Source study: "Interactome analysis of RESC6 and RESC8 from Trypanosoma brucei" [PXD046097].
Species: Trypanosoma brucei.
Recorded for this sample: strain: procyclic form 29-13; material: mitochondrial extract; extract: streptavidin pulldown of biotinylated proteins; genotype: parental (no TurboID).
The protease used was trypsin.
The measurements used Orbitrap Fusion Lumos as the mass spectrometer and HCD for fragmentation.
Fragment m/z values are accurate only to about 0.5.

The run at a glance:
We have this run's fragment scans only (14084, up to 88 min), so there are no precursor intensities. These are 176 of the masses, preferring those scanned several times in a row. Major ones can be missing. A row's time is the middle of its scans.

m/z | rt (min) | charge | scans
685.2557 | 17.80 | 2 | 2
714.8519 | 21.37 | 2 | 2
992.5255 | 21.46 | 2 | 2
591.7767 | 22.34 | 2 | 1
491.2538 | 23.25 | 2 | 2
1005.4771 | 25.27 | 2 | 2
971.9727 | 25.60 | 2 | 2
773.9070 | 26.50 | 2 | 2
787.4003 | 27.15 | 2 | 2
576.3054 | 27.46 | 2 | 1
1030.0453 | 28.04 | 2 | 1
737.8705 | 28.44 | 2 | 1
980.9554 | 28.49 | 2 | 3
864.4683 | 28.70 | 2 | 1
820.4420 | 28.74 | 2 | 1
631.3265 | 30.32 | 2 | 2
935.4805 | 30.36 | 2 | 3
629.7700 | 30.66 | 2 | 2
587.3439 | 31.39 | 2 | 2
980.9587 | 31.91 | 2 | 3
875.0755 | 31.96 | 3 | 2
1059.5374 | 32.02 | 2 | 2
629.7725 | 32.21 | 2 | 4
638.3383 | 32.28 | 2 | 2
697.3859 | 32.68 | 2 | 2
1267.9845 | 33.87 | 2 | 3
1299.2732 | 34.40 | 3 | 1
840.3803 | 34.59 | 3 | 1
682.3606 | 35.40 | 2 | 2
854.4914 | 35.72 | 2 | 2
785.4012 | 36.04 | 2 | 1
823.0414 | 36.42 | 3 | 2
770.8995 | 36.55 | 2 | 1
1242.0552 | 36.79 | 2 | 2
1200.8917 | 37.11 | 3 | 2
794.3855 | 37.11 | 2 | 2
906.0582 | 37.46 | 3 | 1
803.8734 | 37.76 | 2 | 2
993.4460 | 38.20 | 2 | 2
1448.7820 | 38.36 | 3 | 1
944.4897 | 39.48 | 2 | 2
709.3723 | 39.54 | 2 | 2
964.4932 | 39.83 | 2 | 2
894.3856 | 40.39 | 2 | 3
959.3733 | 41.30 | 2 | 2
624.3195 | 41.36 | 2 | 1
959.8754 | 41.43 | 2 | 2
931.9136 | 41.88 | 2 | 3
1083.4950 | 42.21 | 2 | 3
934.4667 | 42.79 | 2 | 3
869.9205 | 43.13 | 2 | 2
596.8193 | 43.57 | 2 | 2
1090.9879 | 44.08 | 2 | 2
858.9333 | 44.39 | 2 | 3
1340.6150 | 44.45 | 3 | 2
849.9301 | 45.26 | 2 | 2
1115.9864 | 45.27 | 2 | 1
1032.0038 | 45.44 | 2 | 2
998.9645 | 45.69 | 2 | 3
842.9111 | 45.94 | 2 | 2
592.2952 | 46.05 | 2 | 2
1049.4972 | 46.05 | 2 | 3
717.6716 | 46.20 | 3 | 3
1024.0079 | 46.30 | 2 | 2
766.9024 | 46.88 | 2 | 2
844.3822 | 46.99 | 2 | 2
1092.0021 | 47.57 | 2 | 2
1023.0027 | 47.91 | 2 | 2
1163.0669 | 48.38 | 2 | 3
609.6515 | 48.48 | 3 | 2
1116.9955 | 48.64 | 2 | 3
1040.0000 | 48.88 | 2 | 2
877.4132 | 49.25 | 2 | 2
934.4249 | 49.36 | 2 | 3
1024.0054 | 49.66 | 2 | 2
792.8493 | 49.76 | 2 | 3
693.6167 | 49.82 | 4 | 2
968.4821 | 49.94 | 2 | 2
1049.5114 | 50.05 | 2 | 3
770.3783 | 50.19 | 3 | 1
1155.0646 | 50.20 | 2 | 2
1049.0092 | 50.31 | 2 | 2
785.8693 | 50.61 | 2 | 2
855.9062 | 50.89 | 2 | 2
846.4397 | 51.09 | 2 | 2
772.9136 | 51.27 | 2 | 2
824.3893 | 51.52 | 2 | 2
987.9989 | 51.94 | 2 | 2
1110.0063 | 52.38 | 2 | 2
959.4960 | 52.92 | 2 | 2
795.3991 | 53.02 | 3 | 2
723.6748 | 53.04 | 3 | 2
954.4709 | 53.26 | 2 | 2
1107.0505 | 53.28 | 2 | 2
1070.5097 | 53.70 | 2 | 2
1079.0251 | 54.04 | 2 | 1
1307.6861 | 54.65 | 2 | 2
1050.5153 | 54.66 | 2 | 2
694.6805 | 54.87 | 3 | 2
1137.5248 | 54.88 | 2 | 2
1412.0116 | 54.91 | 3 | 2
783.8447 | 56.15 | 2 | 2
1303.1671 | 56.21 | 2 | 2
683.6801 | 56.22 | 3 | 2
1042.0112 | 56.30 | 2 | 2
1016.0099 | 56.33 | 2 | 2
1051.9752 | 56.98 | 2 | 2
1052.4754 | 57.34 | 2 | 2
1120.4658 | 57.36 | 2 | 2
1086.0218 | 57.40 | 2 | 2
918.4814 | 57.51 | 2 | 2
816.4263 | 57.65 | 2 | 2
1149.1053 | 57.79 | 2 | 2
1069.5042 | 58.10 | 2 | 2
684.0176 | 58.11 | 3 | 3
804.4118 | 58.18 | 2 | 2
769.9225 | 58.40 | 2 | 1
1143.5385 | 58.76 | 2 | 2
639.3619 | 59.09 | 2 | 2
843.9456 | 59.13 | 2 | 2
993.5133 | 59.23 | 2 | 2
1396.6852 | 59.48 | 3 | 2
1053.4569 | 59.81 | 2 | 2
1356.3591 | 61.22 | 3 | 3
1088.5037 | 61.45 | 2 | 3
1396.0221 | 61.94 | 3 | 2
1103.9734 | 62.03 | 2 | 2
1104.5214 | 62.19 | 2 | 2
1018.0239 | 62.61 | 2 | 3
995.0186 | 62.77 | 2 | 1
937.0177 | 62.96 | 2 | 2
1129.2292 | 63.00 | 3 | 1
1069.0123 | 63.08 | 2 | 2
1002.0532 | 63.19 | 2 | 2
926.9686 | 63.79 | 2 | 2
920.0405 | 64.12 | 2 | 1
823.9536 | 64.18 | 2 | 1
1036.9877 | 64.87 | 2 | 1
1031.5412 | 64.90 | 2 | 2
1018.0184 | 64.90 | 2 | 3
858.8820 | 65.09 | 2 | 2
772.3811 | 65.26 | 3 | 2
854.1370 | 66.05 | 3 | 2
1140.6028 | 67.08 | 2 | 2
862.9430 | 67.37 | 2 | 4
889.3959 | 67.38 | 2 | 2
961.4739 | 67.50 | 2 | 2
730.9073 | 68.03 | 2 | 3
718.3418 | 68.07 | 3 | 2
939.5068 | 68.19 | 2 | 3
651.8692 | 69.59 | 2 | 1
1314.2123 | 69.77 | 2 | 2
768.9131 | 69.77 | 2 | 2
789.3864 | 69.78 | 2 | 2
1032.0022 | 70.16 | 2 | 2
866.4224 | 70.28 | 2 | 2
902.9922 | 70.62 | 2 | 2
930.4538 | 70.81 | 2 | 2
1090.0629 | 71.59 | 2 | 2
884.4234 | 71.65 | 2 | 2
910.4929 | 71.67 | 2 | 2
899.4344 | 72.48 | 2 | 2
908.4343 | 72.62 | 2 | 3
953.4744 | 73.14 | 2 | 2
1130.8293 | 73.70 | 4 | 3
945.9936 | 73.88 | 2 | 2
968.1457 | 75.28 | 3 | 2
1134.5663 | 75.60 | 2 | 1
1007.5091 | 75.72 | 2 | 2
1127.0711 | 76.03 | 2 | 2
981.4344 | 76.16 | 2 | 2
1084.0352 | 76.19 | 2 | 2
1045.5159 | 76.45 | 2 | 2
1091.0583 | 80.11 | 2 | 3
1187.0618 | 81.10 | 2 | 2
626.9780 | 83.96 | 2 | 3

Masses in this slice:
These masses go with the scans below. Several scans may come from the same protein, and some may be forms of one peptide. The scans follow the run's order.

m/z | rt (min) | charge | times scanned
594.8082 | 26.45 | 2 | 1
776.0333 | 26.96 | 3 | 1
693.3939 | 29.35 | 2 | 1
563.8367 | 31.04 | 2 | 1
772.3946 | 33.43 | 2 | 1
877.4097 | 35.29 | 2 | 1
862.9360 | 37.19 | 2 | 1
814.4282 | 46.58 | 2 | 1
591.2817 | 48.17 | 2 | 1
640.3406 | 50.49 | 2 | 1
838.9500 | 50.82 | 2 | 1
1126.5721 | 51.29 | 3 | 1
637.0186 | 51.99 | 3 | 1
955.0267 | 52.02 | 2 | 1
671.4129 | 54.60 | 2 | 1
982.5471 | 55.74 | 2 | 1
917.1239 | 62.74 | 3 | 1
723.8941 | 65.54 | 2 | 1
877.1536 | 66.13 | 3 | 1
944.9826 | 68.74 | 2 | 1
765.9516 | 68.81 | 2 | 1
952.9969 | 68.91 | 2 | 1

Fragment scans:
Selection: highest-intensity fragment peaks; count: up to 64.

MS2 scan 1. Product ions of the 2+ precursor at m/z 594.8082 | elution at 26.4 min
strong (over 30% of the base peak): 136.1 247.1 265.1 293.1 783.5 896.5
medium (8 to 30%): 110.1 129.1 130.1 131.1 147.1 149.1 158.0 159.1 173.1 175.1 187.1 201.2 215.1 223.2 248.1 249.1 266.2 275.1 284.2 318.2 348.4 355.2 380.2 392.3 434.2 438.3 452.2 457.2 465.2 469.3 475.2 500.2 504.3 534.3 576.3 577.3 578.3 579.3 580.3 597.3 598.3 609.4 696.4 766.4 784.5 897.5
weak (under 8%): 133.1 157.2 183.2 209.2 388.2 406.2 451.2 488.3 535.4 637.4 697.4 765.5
Fragment matches: Imm-H at 110.1; y1-H2O at 129.1; Imm-Y at 136.1; y1 at 147.1; a2 at 265.1; b2-H2O at 275.1; y2 at 284.2; b2 at 293.1; y3 at 355.2; b3-H2O at 388.2; y7^2+ at 392.3; b3 at 406.2; y4-H2O at 451.2; y4-NH3 at 452.2; a4 at 465.2; y4 at 469.3; b4-H2O at 475.2; y5-NH3 at 580.3; y5 at 597.3; y5 iso1 at 598.3; y6 at 696.4; y6 iso1 at 697.4; y7-H2O at 765.5; y7-NH3 at 766.4; y7 at 783.5; y7 iso1 at 784.5; y8 at 896.5; y8 iso1 at 897.5
Likeliest peptide: EYLSVQNAHK
ID confidence: very strong, 99%

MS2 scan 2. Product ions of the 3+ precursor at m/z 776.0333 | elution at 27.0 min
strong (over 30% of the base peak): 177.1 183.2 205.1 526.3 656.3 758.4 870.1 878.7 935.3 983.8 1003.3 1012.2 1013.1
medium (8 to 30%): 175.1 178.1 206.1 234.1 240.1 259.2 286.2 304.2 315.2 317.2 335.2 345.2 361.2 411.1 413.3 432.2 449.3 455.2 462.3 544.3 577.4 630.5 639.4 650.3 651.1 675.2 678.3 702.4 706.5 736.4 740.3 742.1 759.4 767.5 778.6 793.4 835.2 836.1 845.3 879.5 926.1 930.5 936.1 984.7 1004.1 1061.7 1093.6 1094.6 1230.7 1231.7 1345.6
Fragment matches: a2 at 177.1; b2 at 205.1; y2 at 234.1; b3-H2O or b6^2+ at 286.2; b3 at 304.2; y3-H2O at 317.2; y3 at 335.2; b4 at 361.2; y11^3+ or y7^2+ at 411.1; y4 at 449.3; y5 at 577.4; y18^3+ at 656.3; y19^3+ at 675.2; y6 at 706.5; y13^2+ at 742.1; y15^2+ at 835.2; y16^2+ at 878.7; y17-H2O^2+ at 926.1; b18-H2O^2+ at 930.5; y17^2+ at 935.3; y18^2+ at 983.8; y19^2+ at 1012.2; y20^2+ at 1061.7; y10 at 1093.6; y10 iso1 at 1094.6; y11 at 1230.7; y11 iso1 at 1231.7; y12 at 1345.6
Likeliest peptide: GFVGPISDAHDHGNTDEKNTSK
ID confidence: very strong, 99%

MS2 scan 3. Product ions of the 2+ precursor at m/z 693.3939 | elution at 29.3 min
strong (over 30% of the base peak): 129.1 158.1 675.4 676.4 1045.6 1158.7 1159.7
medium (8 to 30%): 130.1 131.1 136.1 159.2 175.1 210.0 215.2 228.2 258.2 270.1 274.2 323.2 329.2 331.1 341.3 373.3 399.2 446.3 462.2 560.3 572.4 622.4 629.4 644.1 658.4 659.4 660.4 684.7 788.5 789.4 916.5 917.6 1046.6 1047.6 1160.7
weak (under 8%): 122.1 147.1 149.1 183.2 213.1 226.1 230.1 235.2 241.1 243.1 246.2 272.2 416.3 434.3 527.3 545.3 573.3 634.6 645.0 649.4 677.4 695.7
Fragment matches: y1-NH3 at 158.1; y1 at 175.1; b2 at 228.2; y2 at 274.2; b3-H2O at 323.2; b3 at 341.3; y3 at 373.3; y5 at 572.4; y11^2+ at 644.1; y6 at 659.4; y6 iso1 at 660.4; precursor-H2O^2+ at 684.7; y7 at 788.5; y7 iso1 at 789.4; y8 at 916.5; y8 iso1 at 917.6; y9 at 1045.6; y9 iso1 at 1046.6; y10 at 1158.7; y10 iso1 at 1159.7
Likeliest peptide: VKLEQESAQVVR
ID confidence: very strong, 99%

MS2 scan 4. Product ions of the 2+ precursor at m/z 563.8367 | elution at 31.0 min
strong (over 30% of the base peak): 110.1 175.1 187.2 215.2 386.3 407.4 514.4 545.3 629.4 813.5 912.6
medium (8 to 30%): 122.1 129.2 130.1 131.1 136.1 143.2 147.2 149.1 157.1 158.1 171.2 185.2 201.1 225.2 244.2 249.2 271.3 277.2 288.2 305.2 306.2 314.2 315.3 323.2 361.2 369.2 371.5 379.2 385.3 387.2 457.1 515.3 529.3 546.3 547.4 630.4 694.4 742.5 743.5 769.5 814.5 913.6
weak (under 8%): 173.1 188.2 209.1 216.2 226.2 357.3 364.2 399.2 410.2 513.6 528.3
Fragment matches: y1-H2O at 157.1; y1-NH3 at 158.1; y1 at 175.1; a2 at 187.2; b2 at 215.2; y3-H2O at 271.3; b3 at 314.2; a4 at 357.3; y4-NH3 at 369.2; b4 at 385.3; y4 at 386.3; y4 iso1 at 387.2; y8^2+ at 407.4; y9^2+ at 457.1; y10^2+ at 513.6; y5 at 514.4; y5 iso1 at 515.3; y6 at 629.4; y6 iso1 at 630.4; y7 at 742.5; y7 iso1 at 743.5; y8 at 813.5; y8 iso1 at 814.5; y9 at 912.6; y9 iso1 at 913.6
Likeliest peptide: TLVAIDKPGGR
ID confidence: very strong, 99%

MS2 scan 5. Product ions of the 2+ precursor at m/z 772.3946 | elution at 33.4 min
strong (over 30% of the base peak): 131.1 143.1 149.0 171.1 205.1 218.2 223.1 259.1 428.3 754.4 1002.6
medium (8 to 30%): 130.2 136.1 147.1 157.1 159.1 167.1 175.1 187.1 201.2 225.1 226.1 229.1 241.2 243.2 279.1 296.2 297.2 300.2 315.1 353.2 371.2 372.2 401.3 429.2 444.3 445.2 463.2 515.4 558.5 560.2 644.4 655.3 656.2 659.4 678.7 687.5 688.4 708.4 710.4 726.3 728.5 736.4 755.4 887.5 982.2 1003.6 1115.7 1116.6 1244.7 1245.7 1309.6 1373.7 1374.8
Fragment matches: a2 at 143.1; y1 at 147.1; b2 at 171.1; y2-NH3 at 201.2; y2 at 218.2; b3 at 300.2; a4 at 401.3; y4 at 428.3; b4 at 429.2; y8^2+ at 444.3; y5 at 515.4; y10^2+ at 558.5; y6 at 644.4; y12^2+ at 687.5; b7-H2O or y7-H2O at 754.4; y8 at 887.5; y9 at 1002.6; y9 iso1 at 1003.6; y10 at 1115.7; y11 at 1244.7; y11 iso1 at 1245.7; b12-NH3 at 1309.6; y12 at 1373.7; y12 iso1 at 1374.8
Likeliest peptide: AVEELDDKESPLAK
ID confidence: very strong, 99%

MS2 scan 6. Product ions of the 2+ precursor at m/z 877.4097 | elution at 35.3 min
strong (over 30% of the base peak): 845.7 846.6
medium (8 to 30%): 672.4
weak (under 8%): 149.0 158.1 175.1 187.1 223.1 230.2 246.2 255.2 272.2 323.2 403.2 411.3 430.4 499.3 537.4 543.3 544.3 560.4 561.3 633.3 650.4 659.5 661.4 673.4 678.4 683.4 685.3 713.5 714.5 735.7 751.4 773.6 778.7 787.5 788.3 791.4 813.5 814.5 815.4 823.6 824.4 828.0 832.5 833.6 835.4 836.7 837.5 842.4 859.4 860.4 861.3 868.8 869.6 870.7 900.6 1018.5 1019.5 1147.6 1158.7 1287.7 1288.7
Fragment matches: y1-NH3 at 158.1; y1 at 175.1; y2-NH3 at 255.2; y2 at 272.2; y4 at 430.4; y5 at 543.3; y5 iso1 at 544.3; y6 at 672.4; y6 iso1 at 673.4; y7 at 787.5; y7 iso1 at 788.3; y8 at 900.6; y10 at 1158.7; y11 at 1287.7
Likeliest peptide: YM(+15.99)REEELDEIGTPR
ID confidence: strong, 90%

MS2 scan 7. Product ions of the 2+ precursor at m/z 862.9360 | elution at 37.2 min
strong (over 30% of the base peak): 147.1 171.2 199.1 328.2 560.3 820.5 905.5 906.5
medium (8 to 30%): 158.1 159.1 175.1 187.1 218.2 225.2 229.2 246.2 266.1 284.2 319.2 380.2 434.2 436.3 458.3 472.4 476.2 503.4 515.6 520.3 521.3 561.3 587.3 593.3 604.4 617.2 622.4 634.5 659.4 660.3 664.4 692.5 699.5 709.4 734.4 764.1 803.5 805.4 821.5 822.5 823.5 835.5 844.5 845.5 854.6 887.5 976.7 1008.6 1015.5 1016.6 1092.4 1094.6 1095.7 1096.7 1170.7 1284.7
Fragment matches: y1 at 147.1; Imm-W at 159.1; a2 at 171.2; b2 at 199.1; y2 at 218.2; y3 at 319.2; b3 at 328.2; y4 at 434.2; y5 at 521.3; y6-H2O at 604.4; y6 at 622.4; a6 at 664.4; b6 at 692.5; y12^2+ at 699.5; y13^2+ at 764.1; b7-NH3 at 803.5; b7 at 820.5; b7 iso1 at 821.5; y8 at 905.5; y8 iso1 at 906.5; y9-H2O at 1015.5; y9-NH3 at 1016.6; y10 at 1170.7; y11 at 1284.7
Likeliest peptide: VVELNHQPWTSDTAK
ID confidence: very strong, 99%

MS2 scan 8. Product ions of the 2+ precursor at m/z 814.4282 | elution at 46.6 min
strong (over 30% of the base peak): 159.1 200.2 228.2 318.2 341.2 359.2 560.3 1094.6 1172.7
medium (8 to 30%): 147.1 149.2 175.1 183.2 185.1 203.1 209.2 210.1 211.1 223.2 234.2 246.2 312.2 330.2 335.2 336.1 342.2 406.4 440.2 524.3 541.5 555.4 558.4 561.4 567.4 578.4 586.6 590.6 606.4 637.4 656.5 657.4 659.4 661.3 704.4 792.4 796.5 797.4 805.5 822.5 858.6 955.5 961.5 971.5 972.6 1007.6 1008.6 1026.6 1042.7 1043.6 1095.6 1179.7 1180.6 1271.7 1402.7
Fragment matches: y1 at 147.1; y2 at 234.2; b3-H2O at 318.2; y3 at 335.2; y4 at 406.4; a5 at 558.4; y11^2+ at 590.6; y6 at 656.5; b6 at 657.4; precursor-H2O^2+ at 805.5; y8 at 858.6; y9 at 971.5; b9 at 972.6; y10 at 1042.7; y10 iso1 at 1043.6; y11 at 1179.7; y11 iso1 at 1180.6
Likeliest peptide: STFLHALSDHLATSK
ID confidence: very strong, 99%

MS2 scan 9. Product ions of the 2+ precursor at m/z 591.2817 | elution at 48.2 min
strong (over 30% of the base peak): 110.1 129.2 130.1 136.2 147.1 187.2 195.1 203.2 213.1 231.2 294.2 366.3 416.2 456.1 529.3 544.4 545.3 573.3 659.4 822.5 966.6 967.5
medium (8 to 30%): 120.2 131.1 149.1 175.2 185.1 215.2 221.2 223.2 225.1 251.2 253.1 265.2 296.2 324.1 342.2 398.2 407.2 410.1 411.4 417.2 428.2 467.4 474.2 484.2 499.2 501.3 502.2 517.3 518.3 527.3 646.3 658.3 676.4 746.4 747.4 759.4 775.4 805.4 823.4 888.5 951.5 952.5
Fragment matches: Imm-H at 110.1; Imm-F at 120.2; y1-H2O at 129.2; b1 at 130.1; Imm-Y at 136.2; y1 at 147.1; a2 at 203.2; b2-H2O at 213.1; b2 at 231.2; y2 at 294.2; b3-H2O at 342.2; y3 at 407.2; y4 at 544.4; y5 at 659.4; b6 at 775.4; y6-NH3 at 805.4; y6 at 822.5; y6 iso1 at 823.4; b7 at 888.5; y7 at 951.5; y7 iso1 at 952.5
Likeliest peptide: (+42.01)-STEYDHLFK
ID confidence: very strong, 99%

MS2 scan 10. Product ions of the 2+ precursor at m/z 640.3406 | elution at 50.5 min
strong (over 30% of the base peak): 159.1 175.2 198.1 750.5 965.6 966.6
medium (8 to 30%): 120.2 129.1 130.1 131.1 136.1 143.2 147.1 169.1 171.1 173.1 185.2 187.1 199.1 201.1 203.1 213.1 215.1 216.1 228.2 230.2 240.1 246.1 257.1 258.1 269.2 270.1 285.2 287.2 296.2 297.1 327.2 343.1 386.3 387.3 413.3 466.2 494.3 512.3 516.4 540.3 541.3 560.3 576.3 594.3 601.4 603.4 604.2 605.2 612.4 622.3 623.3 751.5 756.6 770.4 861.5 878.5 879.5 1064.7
Fragment matches: Imm-F at 120.2; y1 at 175.2; b3-H2O at 198.1; b3 at 216.1; a4 at 287.2; y3 at 387.3; b6-H2O at 512.3; y4 at 516.4; y5 at 603.4; y6 at 750.5; y6 iso1 at 751.5; y7-NH3 at 861.5; y7 at 878.5; y7 iso1 at 879.5; y8 at 965.6; y8 iso1 at 966.6; y9 at 1064.7
Likeliest peptide: GSAVSQFSELVR
ID confidence: very strong, 98%

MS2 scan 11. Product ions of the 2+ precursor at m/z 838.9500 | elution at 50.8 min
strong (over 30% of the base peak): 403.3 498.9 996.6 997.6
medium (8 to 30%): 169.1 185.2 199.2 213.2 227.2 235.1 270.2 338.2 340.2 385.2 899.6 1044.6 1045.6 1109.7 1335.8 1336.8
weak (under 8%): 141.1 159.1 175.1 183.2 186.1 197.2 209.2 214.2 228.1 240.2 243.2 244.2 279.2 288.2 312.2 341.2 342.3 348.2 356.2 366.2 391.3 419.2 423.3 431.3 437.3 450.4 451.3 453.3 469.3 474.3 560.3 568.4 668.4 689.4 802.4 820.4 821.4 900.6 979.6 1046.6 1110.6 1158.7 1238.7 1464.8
Fragment matches: y1 at 175.1; a2 at 185.2; b2 at 213.2; b3 at 342.3; y3 at 431.3; y7^2+ at 450.4; y8^2+ at 498.9; y4 at 560.3; b5 at 568.4; y11^2+ at 668.4; y5 at 689.4; y6 at 802.4; y7 at 899.6; y7 iso1 at 900.6; y8-NH3 at 979.6; y8 at 996.6; y8 iso1 at 997.6; y9 at 1109.7; y9 iso1 at 1110.6; y10 at 1238.7; y11 at 1335.8; y11 iso1 at 1336.8; y12 at 1464.8
Likeliest peptide: IVEPELPPLEEQQR
ID confidence: very strong, 99%

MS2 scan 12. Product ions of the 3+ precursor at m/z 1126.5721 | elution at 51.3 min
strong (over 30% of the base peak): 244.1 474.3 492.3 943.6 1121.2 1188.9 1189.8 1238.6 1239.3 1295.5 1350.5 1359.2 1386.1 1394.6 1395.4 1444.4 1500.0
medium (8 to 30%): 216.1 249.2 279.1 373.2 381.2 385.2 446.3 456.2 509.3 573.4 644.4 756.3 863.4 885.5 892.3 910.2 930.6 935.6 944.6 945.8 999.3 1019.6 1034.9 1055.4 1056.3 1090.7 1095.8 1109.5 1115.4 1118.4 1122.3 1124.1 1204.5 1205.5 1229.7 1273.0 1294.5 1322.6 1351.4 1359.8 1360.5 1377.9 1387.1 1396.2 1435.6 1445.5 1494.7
Fragment matches: y2 at 244.1; a2 at 249.2; b3-H2O at 373.2; y3 at 381.2; b4-H2O at 474.3; b4 at 492.3; y4 at 509.3; b5-H2O at 573.4; b6-H2O at 644.4; b8-H2O at 885.5; b16-H2O^2+ at 910.2; y28^3+ at 1034.9; y19^2+ at 1055.4; b19-H2O^2+ at 1090.7; y20^2+ at 1124.1; y21^2+ at 1188.9; y22^2+ at 1238.6; y23^2+ at 1294.5; b24^2+ at 1350.5; y24^2+ at 1359.2; b25^2+ at 1386.1; y25^2+ at 1394.6; y27^2+ at 1494.7
Likeliest peptide: EFNTVAQLVEHNNALRPTYEETAAAVQHPK
ID confidence: very strong, 99%

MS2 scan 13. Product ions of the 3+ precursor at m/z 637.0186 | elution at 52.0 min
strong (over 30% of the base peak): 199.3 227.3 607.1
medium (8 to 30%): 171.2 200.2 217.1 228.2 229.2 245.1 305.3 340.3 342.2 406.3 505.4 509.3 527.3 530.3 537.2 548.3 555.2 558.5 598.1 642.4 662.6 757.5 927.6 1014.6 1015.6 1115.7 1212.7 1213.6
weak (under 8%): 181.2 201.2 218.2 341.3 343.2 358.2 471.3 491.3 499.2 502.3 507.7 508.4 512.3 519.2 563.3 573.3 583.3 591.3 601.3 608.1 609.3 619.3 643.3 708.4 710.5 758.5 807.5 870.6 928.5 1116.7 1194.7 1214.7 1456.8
Fragment matches: a2 at 199.3; b2 at 227.3; y3 at 305.3; b3 at 340.3; y4 at 406.3; y5 at 505.4; y11^2+ at 558.5; y12-H2O^2+ at 598.1; y12^2+ at 607.1; y6 at 642.4; y6 iso1 at 643.3; y13-H2O^2+ at 662.6; y7 at 757.5; y7 iso1 at 758.5; y8 at 870.6; y9 at 927.6; y9 iso1 at 928.5; y10 at 1014.6; y10 iso1 at 1015.6; y11 at 1115.7; y11 iso1 at 1116.7; y12-H2O at 1194.7; y12 at 1212.7; y12 iso1 at 1213.6; y14 at 1456.8
Likeliest peptide: ILLLDEPTSGLDHVTSAK
ID confidence: very strong, 99%

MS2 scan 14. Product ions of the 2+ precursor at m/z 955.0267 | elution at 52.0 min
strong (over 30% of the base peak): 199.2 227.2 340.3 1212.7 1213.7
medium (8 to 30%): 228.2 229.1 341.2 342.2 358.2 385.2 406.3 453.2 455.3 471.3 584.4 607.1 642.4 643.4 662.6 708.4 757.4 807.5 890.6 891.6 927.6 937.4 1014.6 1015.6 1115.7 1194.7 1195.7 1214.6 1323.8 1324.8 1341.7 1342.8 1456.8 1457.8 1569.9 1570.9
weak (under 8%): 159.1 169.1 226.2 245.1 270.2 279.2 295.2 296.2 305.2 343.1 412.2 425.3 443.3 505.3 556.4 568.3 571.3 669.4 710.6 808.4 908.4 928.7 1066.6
The same neutral mass as scan 13, in a different charge state and at about the same time. The peaks in common include scan 13's y6, y7, y9, y10, y11, y12, y12^2+ and y14.
Fragment matches: a2 at 199.2; b2 at 227.2; y3 at 305.2; b3 at 340.3; y4 at 406.3; y9-H2O^2+ at 455.3; y5 at 505.3; b5 at 568.3; y12^2+ at 607.1; y6 at 642.4; y6 iso1 at 643.4; y13-H2O^2+ at 662.6; a6 at 669.4; y7 at 757.4; y9 at 927.6; y9 iso1 at 928.7; y10 at 1014.6; y10 iso1 at 1015.6; y11 at 1115.7; y12-H2O at 1194.7; y12 at 1212.7; y12 iso1 at 1213.7; y13-H2O at 1323.8; y13-H2O iso1 at 1324.8; y13 at 1341.7; y13 iso1 at 1342.8; y14 at 1456.8; y14 iso1 at 1457.8; y15 at 1569.9; y15 iso1 at 1570.9
Likeliest peptide: ILLLDEPTSGLDHVTSAK
ID confidence: very strong, 99%

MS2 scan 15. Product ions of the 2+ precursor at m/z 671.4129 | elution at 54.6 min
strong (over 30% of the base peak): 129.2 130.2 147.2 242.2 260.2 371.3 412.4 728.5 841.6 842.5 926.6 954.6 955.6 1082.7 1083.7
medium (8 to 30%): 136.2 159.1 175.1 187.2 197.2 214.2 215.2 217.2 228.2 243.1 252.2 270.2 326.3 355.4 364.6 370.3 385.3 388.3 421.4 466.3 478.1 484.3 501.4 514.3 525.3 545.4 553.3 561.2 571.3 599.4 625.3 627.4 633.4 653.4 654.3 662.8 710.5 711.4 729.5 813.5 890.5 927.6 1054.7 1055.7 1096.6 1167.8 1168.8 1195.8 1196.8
Fragment matches: a1 at 129.2; y1 at 147.2; a2 or y2-H2O at 242.2; b2-H2O at 252.2; y2 at 260.2; b2 at 270.2; y3-H2O at 370.3; y3-NH3 at 371.3; b3 at 385.3; y3 at 388.3; y4-NH3 at 484.3; y4 at 501.4; b4 at 514.3; a5 at 599.4; b5 at 627.4; b6-H2O at 710.5; b6 at 728.5; b6 iso1 at 729.5; a7 at 813.5; b7 at 841.6; b7 iso1 at 842.5; b8 at 954.6; b8 iso1 at 955.6; y9-H2O or a9 at 1054.7; b9 at 1082.7; b9 iso1 at 1083.7; y10-H2O or a10 at 1167.8; b10 at 1195.8; b10 iso1 at 1196.8
Likeliest peptide: RIDELTLLQLK
ID confidence: very strong, 99%

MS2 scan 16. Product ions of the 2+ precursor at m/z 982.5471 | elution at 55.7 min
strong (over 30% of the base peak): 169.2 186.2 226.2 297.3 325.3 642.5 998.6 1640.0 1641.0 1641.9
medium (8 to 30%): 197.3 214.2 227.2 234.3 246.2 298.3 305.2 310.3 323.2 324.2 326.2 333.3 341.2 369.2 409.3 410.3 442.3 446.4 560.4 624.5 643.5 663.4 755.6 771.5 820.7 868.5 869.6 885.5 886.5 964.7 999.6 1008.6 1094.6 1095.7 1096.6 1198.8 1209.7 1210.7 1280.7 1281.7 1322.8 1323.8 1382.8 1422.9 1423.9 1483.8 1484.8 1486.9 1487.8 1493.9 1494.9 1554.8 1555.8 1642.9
Fragment matches: y2-NH3 at 305.2; y11^2+ at 663.4; b9-NH3 at 964.7; b10 at 1094.6; b11 at 1209.7; y12 at 1382.8
Likeliest peptide: LLLKLGDVEIDYDPGFR isolated at M+1
ID confidence: very weak, 30%

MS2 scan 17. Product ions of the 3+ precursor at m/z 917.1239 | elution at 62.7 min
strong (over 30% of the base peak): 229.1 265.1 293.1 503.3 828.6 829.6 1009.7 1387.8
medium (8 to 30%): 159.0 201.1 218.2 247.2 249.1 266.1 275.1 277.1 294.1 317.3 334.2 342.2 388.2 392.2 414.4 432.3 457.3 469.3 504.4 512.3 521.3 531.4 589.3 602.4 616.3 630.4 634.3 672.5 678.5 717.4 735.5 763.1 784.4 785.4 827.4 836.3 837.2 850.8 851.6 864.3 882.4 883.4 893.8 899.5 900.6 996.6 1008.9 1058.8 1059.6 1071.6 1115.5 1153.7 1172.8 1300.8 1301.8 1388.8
Fragment matches: y2-NH3 at 201.1; y2 at 218.2; a2 at 265.1; b2-H2O at 275.1; b2 at 293.1; y3 at 317.3; b3-H2O at 388.2; y4 at 432.3; b4-H2O at 503.3; b4-H2O iso1 at 504.4; b4 at 521.3; y5 at 531.4; b5-H2O at 616.3; y6 at 630.4; b5 at 634.3; y14^2+ at 763.1; y8 at 828.6; y8 iso1 at 829.6; y18^2+ at 1008.9; y19^2+ at 1058.8; y11 at 1153.7; y21^2+ at 1172.8; y12 at 1300.8; y12 iso1 at 1301.8; y13 at 1387.8; y13 iso1 at 1388.8
Likeliest peptide: EYLDLVTEDFHSFSTHPTVVDVAK
ID confidence: very strong, 99%

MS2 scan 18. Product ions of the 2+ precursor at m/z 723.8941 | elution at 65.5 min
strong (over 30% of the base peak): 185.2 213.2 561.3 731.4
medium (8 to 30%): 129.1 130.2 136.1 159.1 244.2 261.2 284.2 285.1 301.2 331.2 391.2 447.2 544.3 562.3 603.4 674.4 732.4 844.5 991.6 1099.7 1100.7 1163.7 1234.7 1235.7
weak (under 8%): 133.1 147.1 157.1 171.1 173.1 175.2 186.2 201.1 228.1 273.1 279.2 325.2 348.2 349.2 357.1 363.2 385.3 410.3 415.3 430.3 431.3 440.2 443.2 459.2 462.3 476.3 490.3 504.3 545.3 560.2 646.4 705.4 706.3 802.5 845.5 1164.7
Fragment matches: y1-H2O at 129.1; y1 at 147.1; Imm-W at 159.1; a2 at 185.2; b2 at 213.2; y2-NH3 at 244.2; y2 at 261.2; b3 at 284.2; y3-NH3 at 430.3; y3 at 447.2; y4-NH3 at 544.3; y4 at 561.3; y4 iso1 at 562.3; b6 at 603.4; y5 at 674.4; y6 at 731.4; y6 iso1 at 732.4; y7 at 844.5; y7 iso1 at 845.5; y8 at 991.6; y10 at 1163.7; y10 iso1 at 1164.7; y11 at 1234.7; y11 iso1 at 1235.7
Likeliest peptide: VIAGDFLGINWNK
ID confidence: very strong, 99%

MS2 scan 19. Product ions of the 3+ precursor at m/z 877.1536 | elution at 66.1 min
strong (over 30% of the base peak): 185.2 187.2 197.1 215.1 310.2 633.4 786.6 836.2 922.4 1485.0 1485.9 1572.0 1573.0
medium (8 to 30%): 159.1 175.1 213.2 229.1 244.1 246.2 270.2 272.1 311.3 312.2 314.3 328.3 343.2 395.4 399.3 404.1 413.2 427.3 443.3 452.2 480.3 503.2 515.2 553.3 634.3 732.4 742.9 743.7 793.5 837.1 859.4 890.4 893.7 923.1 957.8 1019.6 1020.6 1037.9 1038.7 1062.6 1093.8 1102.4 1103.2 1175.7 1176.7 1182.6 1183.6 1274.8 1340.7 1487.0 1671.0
Fragment matches: a2 at 187.2; b2-H2O at 197.1; b2 at 215.1; y2-NH3 at 229.1; y2 at 246.2; b3-H2O at 310.2; b3 at 328.3; a4 at 399.3; b4 at 427.3; y4 at 480.3; y13^2+ at 742.9; y14^2+ at 786.6; y7 at 793.5; y15^2+ at 836.2; y16^2+ at 893.7; y17^2+ at 922.4; y18^2+ at 957.8; y19^2+ at 1037.9; y9 at 1062.6; y20^2+ or b21-H2O^2+ at 1102.4; y10 at 1175.7; y10 iso1 at 1176.7; y11 at 1274.8; y13 at 1485.0; y13 iso1 at 1485.9; y14 at 1572.0; y14 iso1 at 1573.0; y15 at 1671.0
Likeliest peptide: ITLVEC(+57.02)AGDVSPIVILRPTDAYVK
ID confidence: very strong, 99%

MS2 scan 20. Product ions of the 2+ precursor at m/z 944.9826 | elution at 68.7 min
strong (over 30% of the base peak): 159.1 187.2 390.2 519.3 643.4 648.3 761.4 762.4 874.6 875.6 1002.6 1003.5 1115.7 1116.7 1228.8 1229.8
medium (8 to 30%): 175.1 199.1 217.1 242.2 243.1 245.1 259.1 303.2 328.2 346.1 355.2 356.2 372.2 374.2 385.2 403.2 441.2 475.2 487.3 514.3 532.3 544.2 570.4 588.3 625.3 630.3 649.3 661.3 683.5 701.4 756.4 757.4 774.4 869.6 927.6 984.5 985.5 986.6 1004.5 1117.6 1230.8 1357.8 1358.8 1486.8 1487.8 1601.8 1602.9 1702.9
Fragment matches: a2 at 159.1; y1 at 175.1; b2 at 187.2; y2 at 303.2; y3-H2O at 372.2; b4-H2O at 385.2; y3 at 390.2; b4 at 403.2; b5-H2O at 514.3; y4 at 519.3; b5 at 532.3; y5-H2O at 630.3; b6-H2O at 643.4; y5 at 648.3; y5 iso1 at 649.3; b6 at 661.3; b7-H2O at 756.4; b7-H2O iso1 at 757.4; y6 at 761.4; y6 iso1 at 762.4; b7 at 774.4; b8-H2O at 869.6; y7 at 874.6; y7 iso1 at 875.6; y8-H2O at 984.5; y8-NH3 at 985.5; y8-NH3 iso1 at 986.6; y8 at 1002.6; y8 iso1 at 1003.5; y9 at 1115.7; y9 iso1 at 1116.7; y10 at 1228.8; y10 iso1 at 1229.8; y11 at 1357.8; y11 iso1 at 1358.8; y12 at 1486.8; y12 iso1 at 1487.8; y13 at 1601.8; y13 iso1 at 1602.9; y14 at 1702.9
Likeliest peptide: SVTDEELLQLIEESQR
ID confidence: very strong, 99%

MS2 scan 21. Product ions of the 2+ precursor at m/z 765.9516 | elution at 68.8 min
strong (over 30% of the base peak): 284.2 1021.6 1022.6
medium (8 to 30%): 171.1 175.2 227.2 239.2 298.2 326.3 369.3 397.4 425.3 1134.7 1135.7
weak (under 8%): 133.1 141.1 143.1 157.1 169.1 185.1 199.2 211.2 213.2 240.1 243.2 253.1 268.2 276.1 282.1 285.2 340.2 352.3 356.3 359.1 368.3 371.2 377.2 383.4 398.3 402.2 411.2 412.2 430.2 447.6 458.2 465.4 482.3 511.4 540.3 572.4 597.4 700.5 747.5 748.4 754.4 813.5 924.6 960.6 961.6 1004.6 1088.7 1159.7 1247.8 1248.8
Fragment matches: y1-H2O at 157.1; b2 at 171.1; y1 at 175.2; b3 at 284.2; a4 at 369.3; b4 at 397.4; b4 iso1 at 398.3; y3 at 425.3; a5 at 482.3; y9^2+ at 511.4; y4 at 540.3; y6 at 754.4; y8 at 924.6; y9-NH3 at 1004.6; y9 at 1021.6; y9 iso1 at 1022.6; b11-H2O at 1088.7; y10 at 1134.7; y10 iso1 at 1135.7; y11 at 1247.8; y11 iso1 at 1248.8
Likeliest peptide: VAILLPAVTLDSYR
ID confidence: very strong, 99%

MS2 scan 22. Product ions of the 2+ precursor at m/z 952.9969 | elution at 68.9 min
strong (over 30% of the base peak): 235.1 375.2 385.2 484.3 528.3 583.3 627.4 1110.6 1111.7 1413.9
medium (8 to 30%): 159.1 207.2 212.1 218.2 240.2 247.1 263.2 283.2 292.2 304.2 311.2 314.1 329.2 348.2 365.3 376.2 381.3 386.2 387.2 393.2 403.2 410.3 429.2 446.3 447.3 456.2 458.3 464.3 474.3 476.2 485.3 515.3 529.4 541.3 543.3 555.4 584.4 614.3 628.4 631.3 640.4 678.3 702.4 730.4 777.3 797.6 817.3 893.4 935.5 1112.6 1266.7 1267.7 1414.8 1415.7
Fragment matches: a2 at 207.2; y2 at 218.2; b2 at 235.1; b3 at 292.2; a4 at 365.3; b4-H2O at 375.2; b4-H2O iso1 at 376.2; y3 at 381.3; b4 at 393.2; a5 at 464.3; b5-H2O at 474.3; y4 at 528.3; y5 at 627.4; y5 iso1 at 628.4; b8-H2O at 777.3; y7 at 797.6; y10 at 1110.6; y10 iso1 at 1111.7; y12 at 1266.7; y13 at 1413.9; y13 iso1 at 1414.8
Likeliest peptide: YAGTVFGVPTDAVVFYAK
ID confidence: very strong, 99%

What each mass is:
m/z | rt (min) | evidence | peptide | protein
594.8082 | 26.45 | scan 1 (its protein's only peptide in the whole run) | EYLSVQNAHK | Ubiquinol-cytochrome c reductase complex 14 kDa protein (Q38BH2) (rests on one peptide)
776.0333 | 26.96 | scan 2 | GFVGPISDAHDHGNTDEKNTSK | Tb08.28A12.320
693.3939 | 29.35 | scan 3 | VKLEQESAQVVR | Tb07.29K4.310
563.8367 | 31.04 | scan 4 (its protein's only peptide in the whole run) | TLVAIDKPGGR | HGPRT (rests on one peptide)
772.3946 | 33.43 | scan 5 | AVEELDDKESPLAK | Polyadenylate-binding protein (Q38DU2)
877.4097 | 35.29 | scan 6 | YM(+15.99)REEELDEIGTPR | Uncharacterized protein (Q387T8)
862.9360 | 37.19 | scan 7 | VVELNHQPWTSDTAK | ABC transporter, putative (Q38AJ4)
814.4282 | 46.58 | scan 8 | STFLHALSDHLATSK | ABC transporter, putative (Q38AJ4)
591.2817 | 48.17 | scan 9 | (+42.01)-STEYDHLFK | Tb08.12O16.530
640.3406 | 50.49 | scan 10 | GSAVSQFSELVR | ABC transporter, putative (Q38AJ4)
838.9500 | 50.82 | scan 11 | IVEPELPPLEEQQR | Tb04.5E12.470
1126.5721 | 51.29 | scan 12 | EFNTVAQLVEHNNALRPTYEETAAAVQHPK | Uncharacterized protein (Q387T8)
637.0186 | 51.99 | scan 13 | ILLLDEPTSGLDHVTSAK | ABC transporter, putative (Q38AJ4)
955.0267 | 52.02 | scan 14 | ILLLDEPTSGLDHVTSAK | ABC transporter, putative (Q38AJ4)
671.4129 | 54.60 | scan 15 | RIDELTLLQLK | Tb08.11J15.720
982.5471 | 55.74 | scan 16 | LLLKLGDVEIDYDPGFR isolated at M+1 (only a guess) | Tb07.29K4.310, if the peptide is right
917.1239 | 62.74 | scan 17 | EYLDLVTEDFHSFSTHPTVVDVAK | Tb04.5E12.470
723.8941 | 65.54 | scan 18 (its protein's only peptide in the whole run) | VIAGDFLGINWNK | Uncharacterized protein (Q381D5) (rests on one peptide)
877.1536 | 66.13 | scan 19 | ITLVEC(+57.02)AGDVSPIVILRPTDAYVK | Tb04.5E12.470
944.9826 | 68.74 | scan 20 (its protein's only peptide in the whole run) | SVTDEELLQLIEESQR | EF-hand domain-containing protein (Q384L3) (rests on one peptide)
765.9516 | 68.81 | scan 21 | VAILLPAVTLDSYR | Tb07.29K4.310
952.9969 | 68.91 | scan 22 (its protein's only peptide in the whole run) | YAGTVFGVPTDAVVFYAK | Transmembrane protein (Q384E9) (rests on one peptide)

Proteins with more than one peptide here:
- Scans 3 and 21: 2 peptides of Dynein heavy chain, putative (Tb07.29K4.310, Q57VT8). These scans cover residues 2719-2730 and 3329-3342 of its 4112 residues. Scan 16 may belong here too.
- Scans 6 and 12: 2 peptides of Uncharacterized protein (Tb10.61.0540, Q387T8). These scans cover residues 175-204 and 247-260 of its 315 residues.
- Scans 7, 8, 10, 13 and 14: 4 peptides of ABC transporter, putative (Tb10.6k15.2900, Q38AJ4). These scans cover residues 117-131, 238-255, 357-371 and 382-393 of its 668 residues.
- Scans 11, 17 and 19: 3 peptides of serine C-palmitoyltransferase (Tb04.5E12.470, Q580D0). These scans cover residues 48-61, 112-135 and 397-420 of its 490 residues.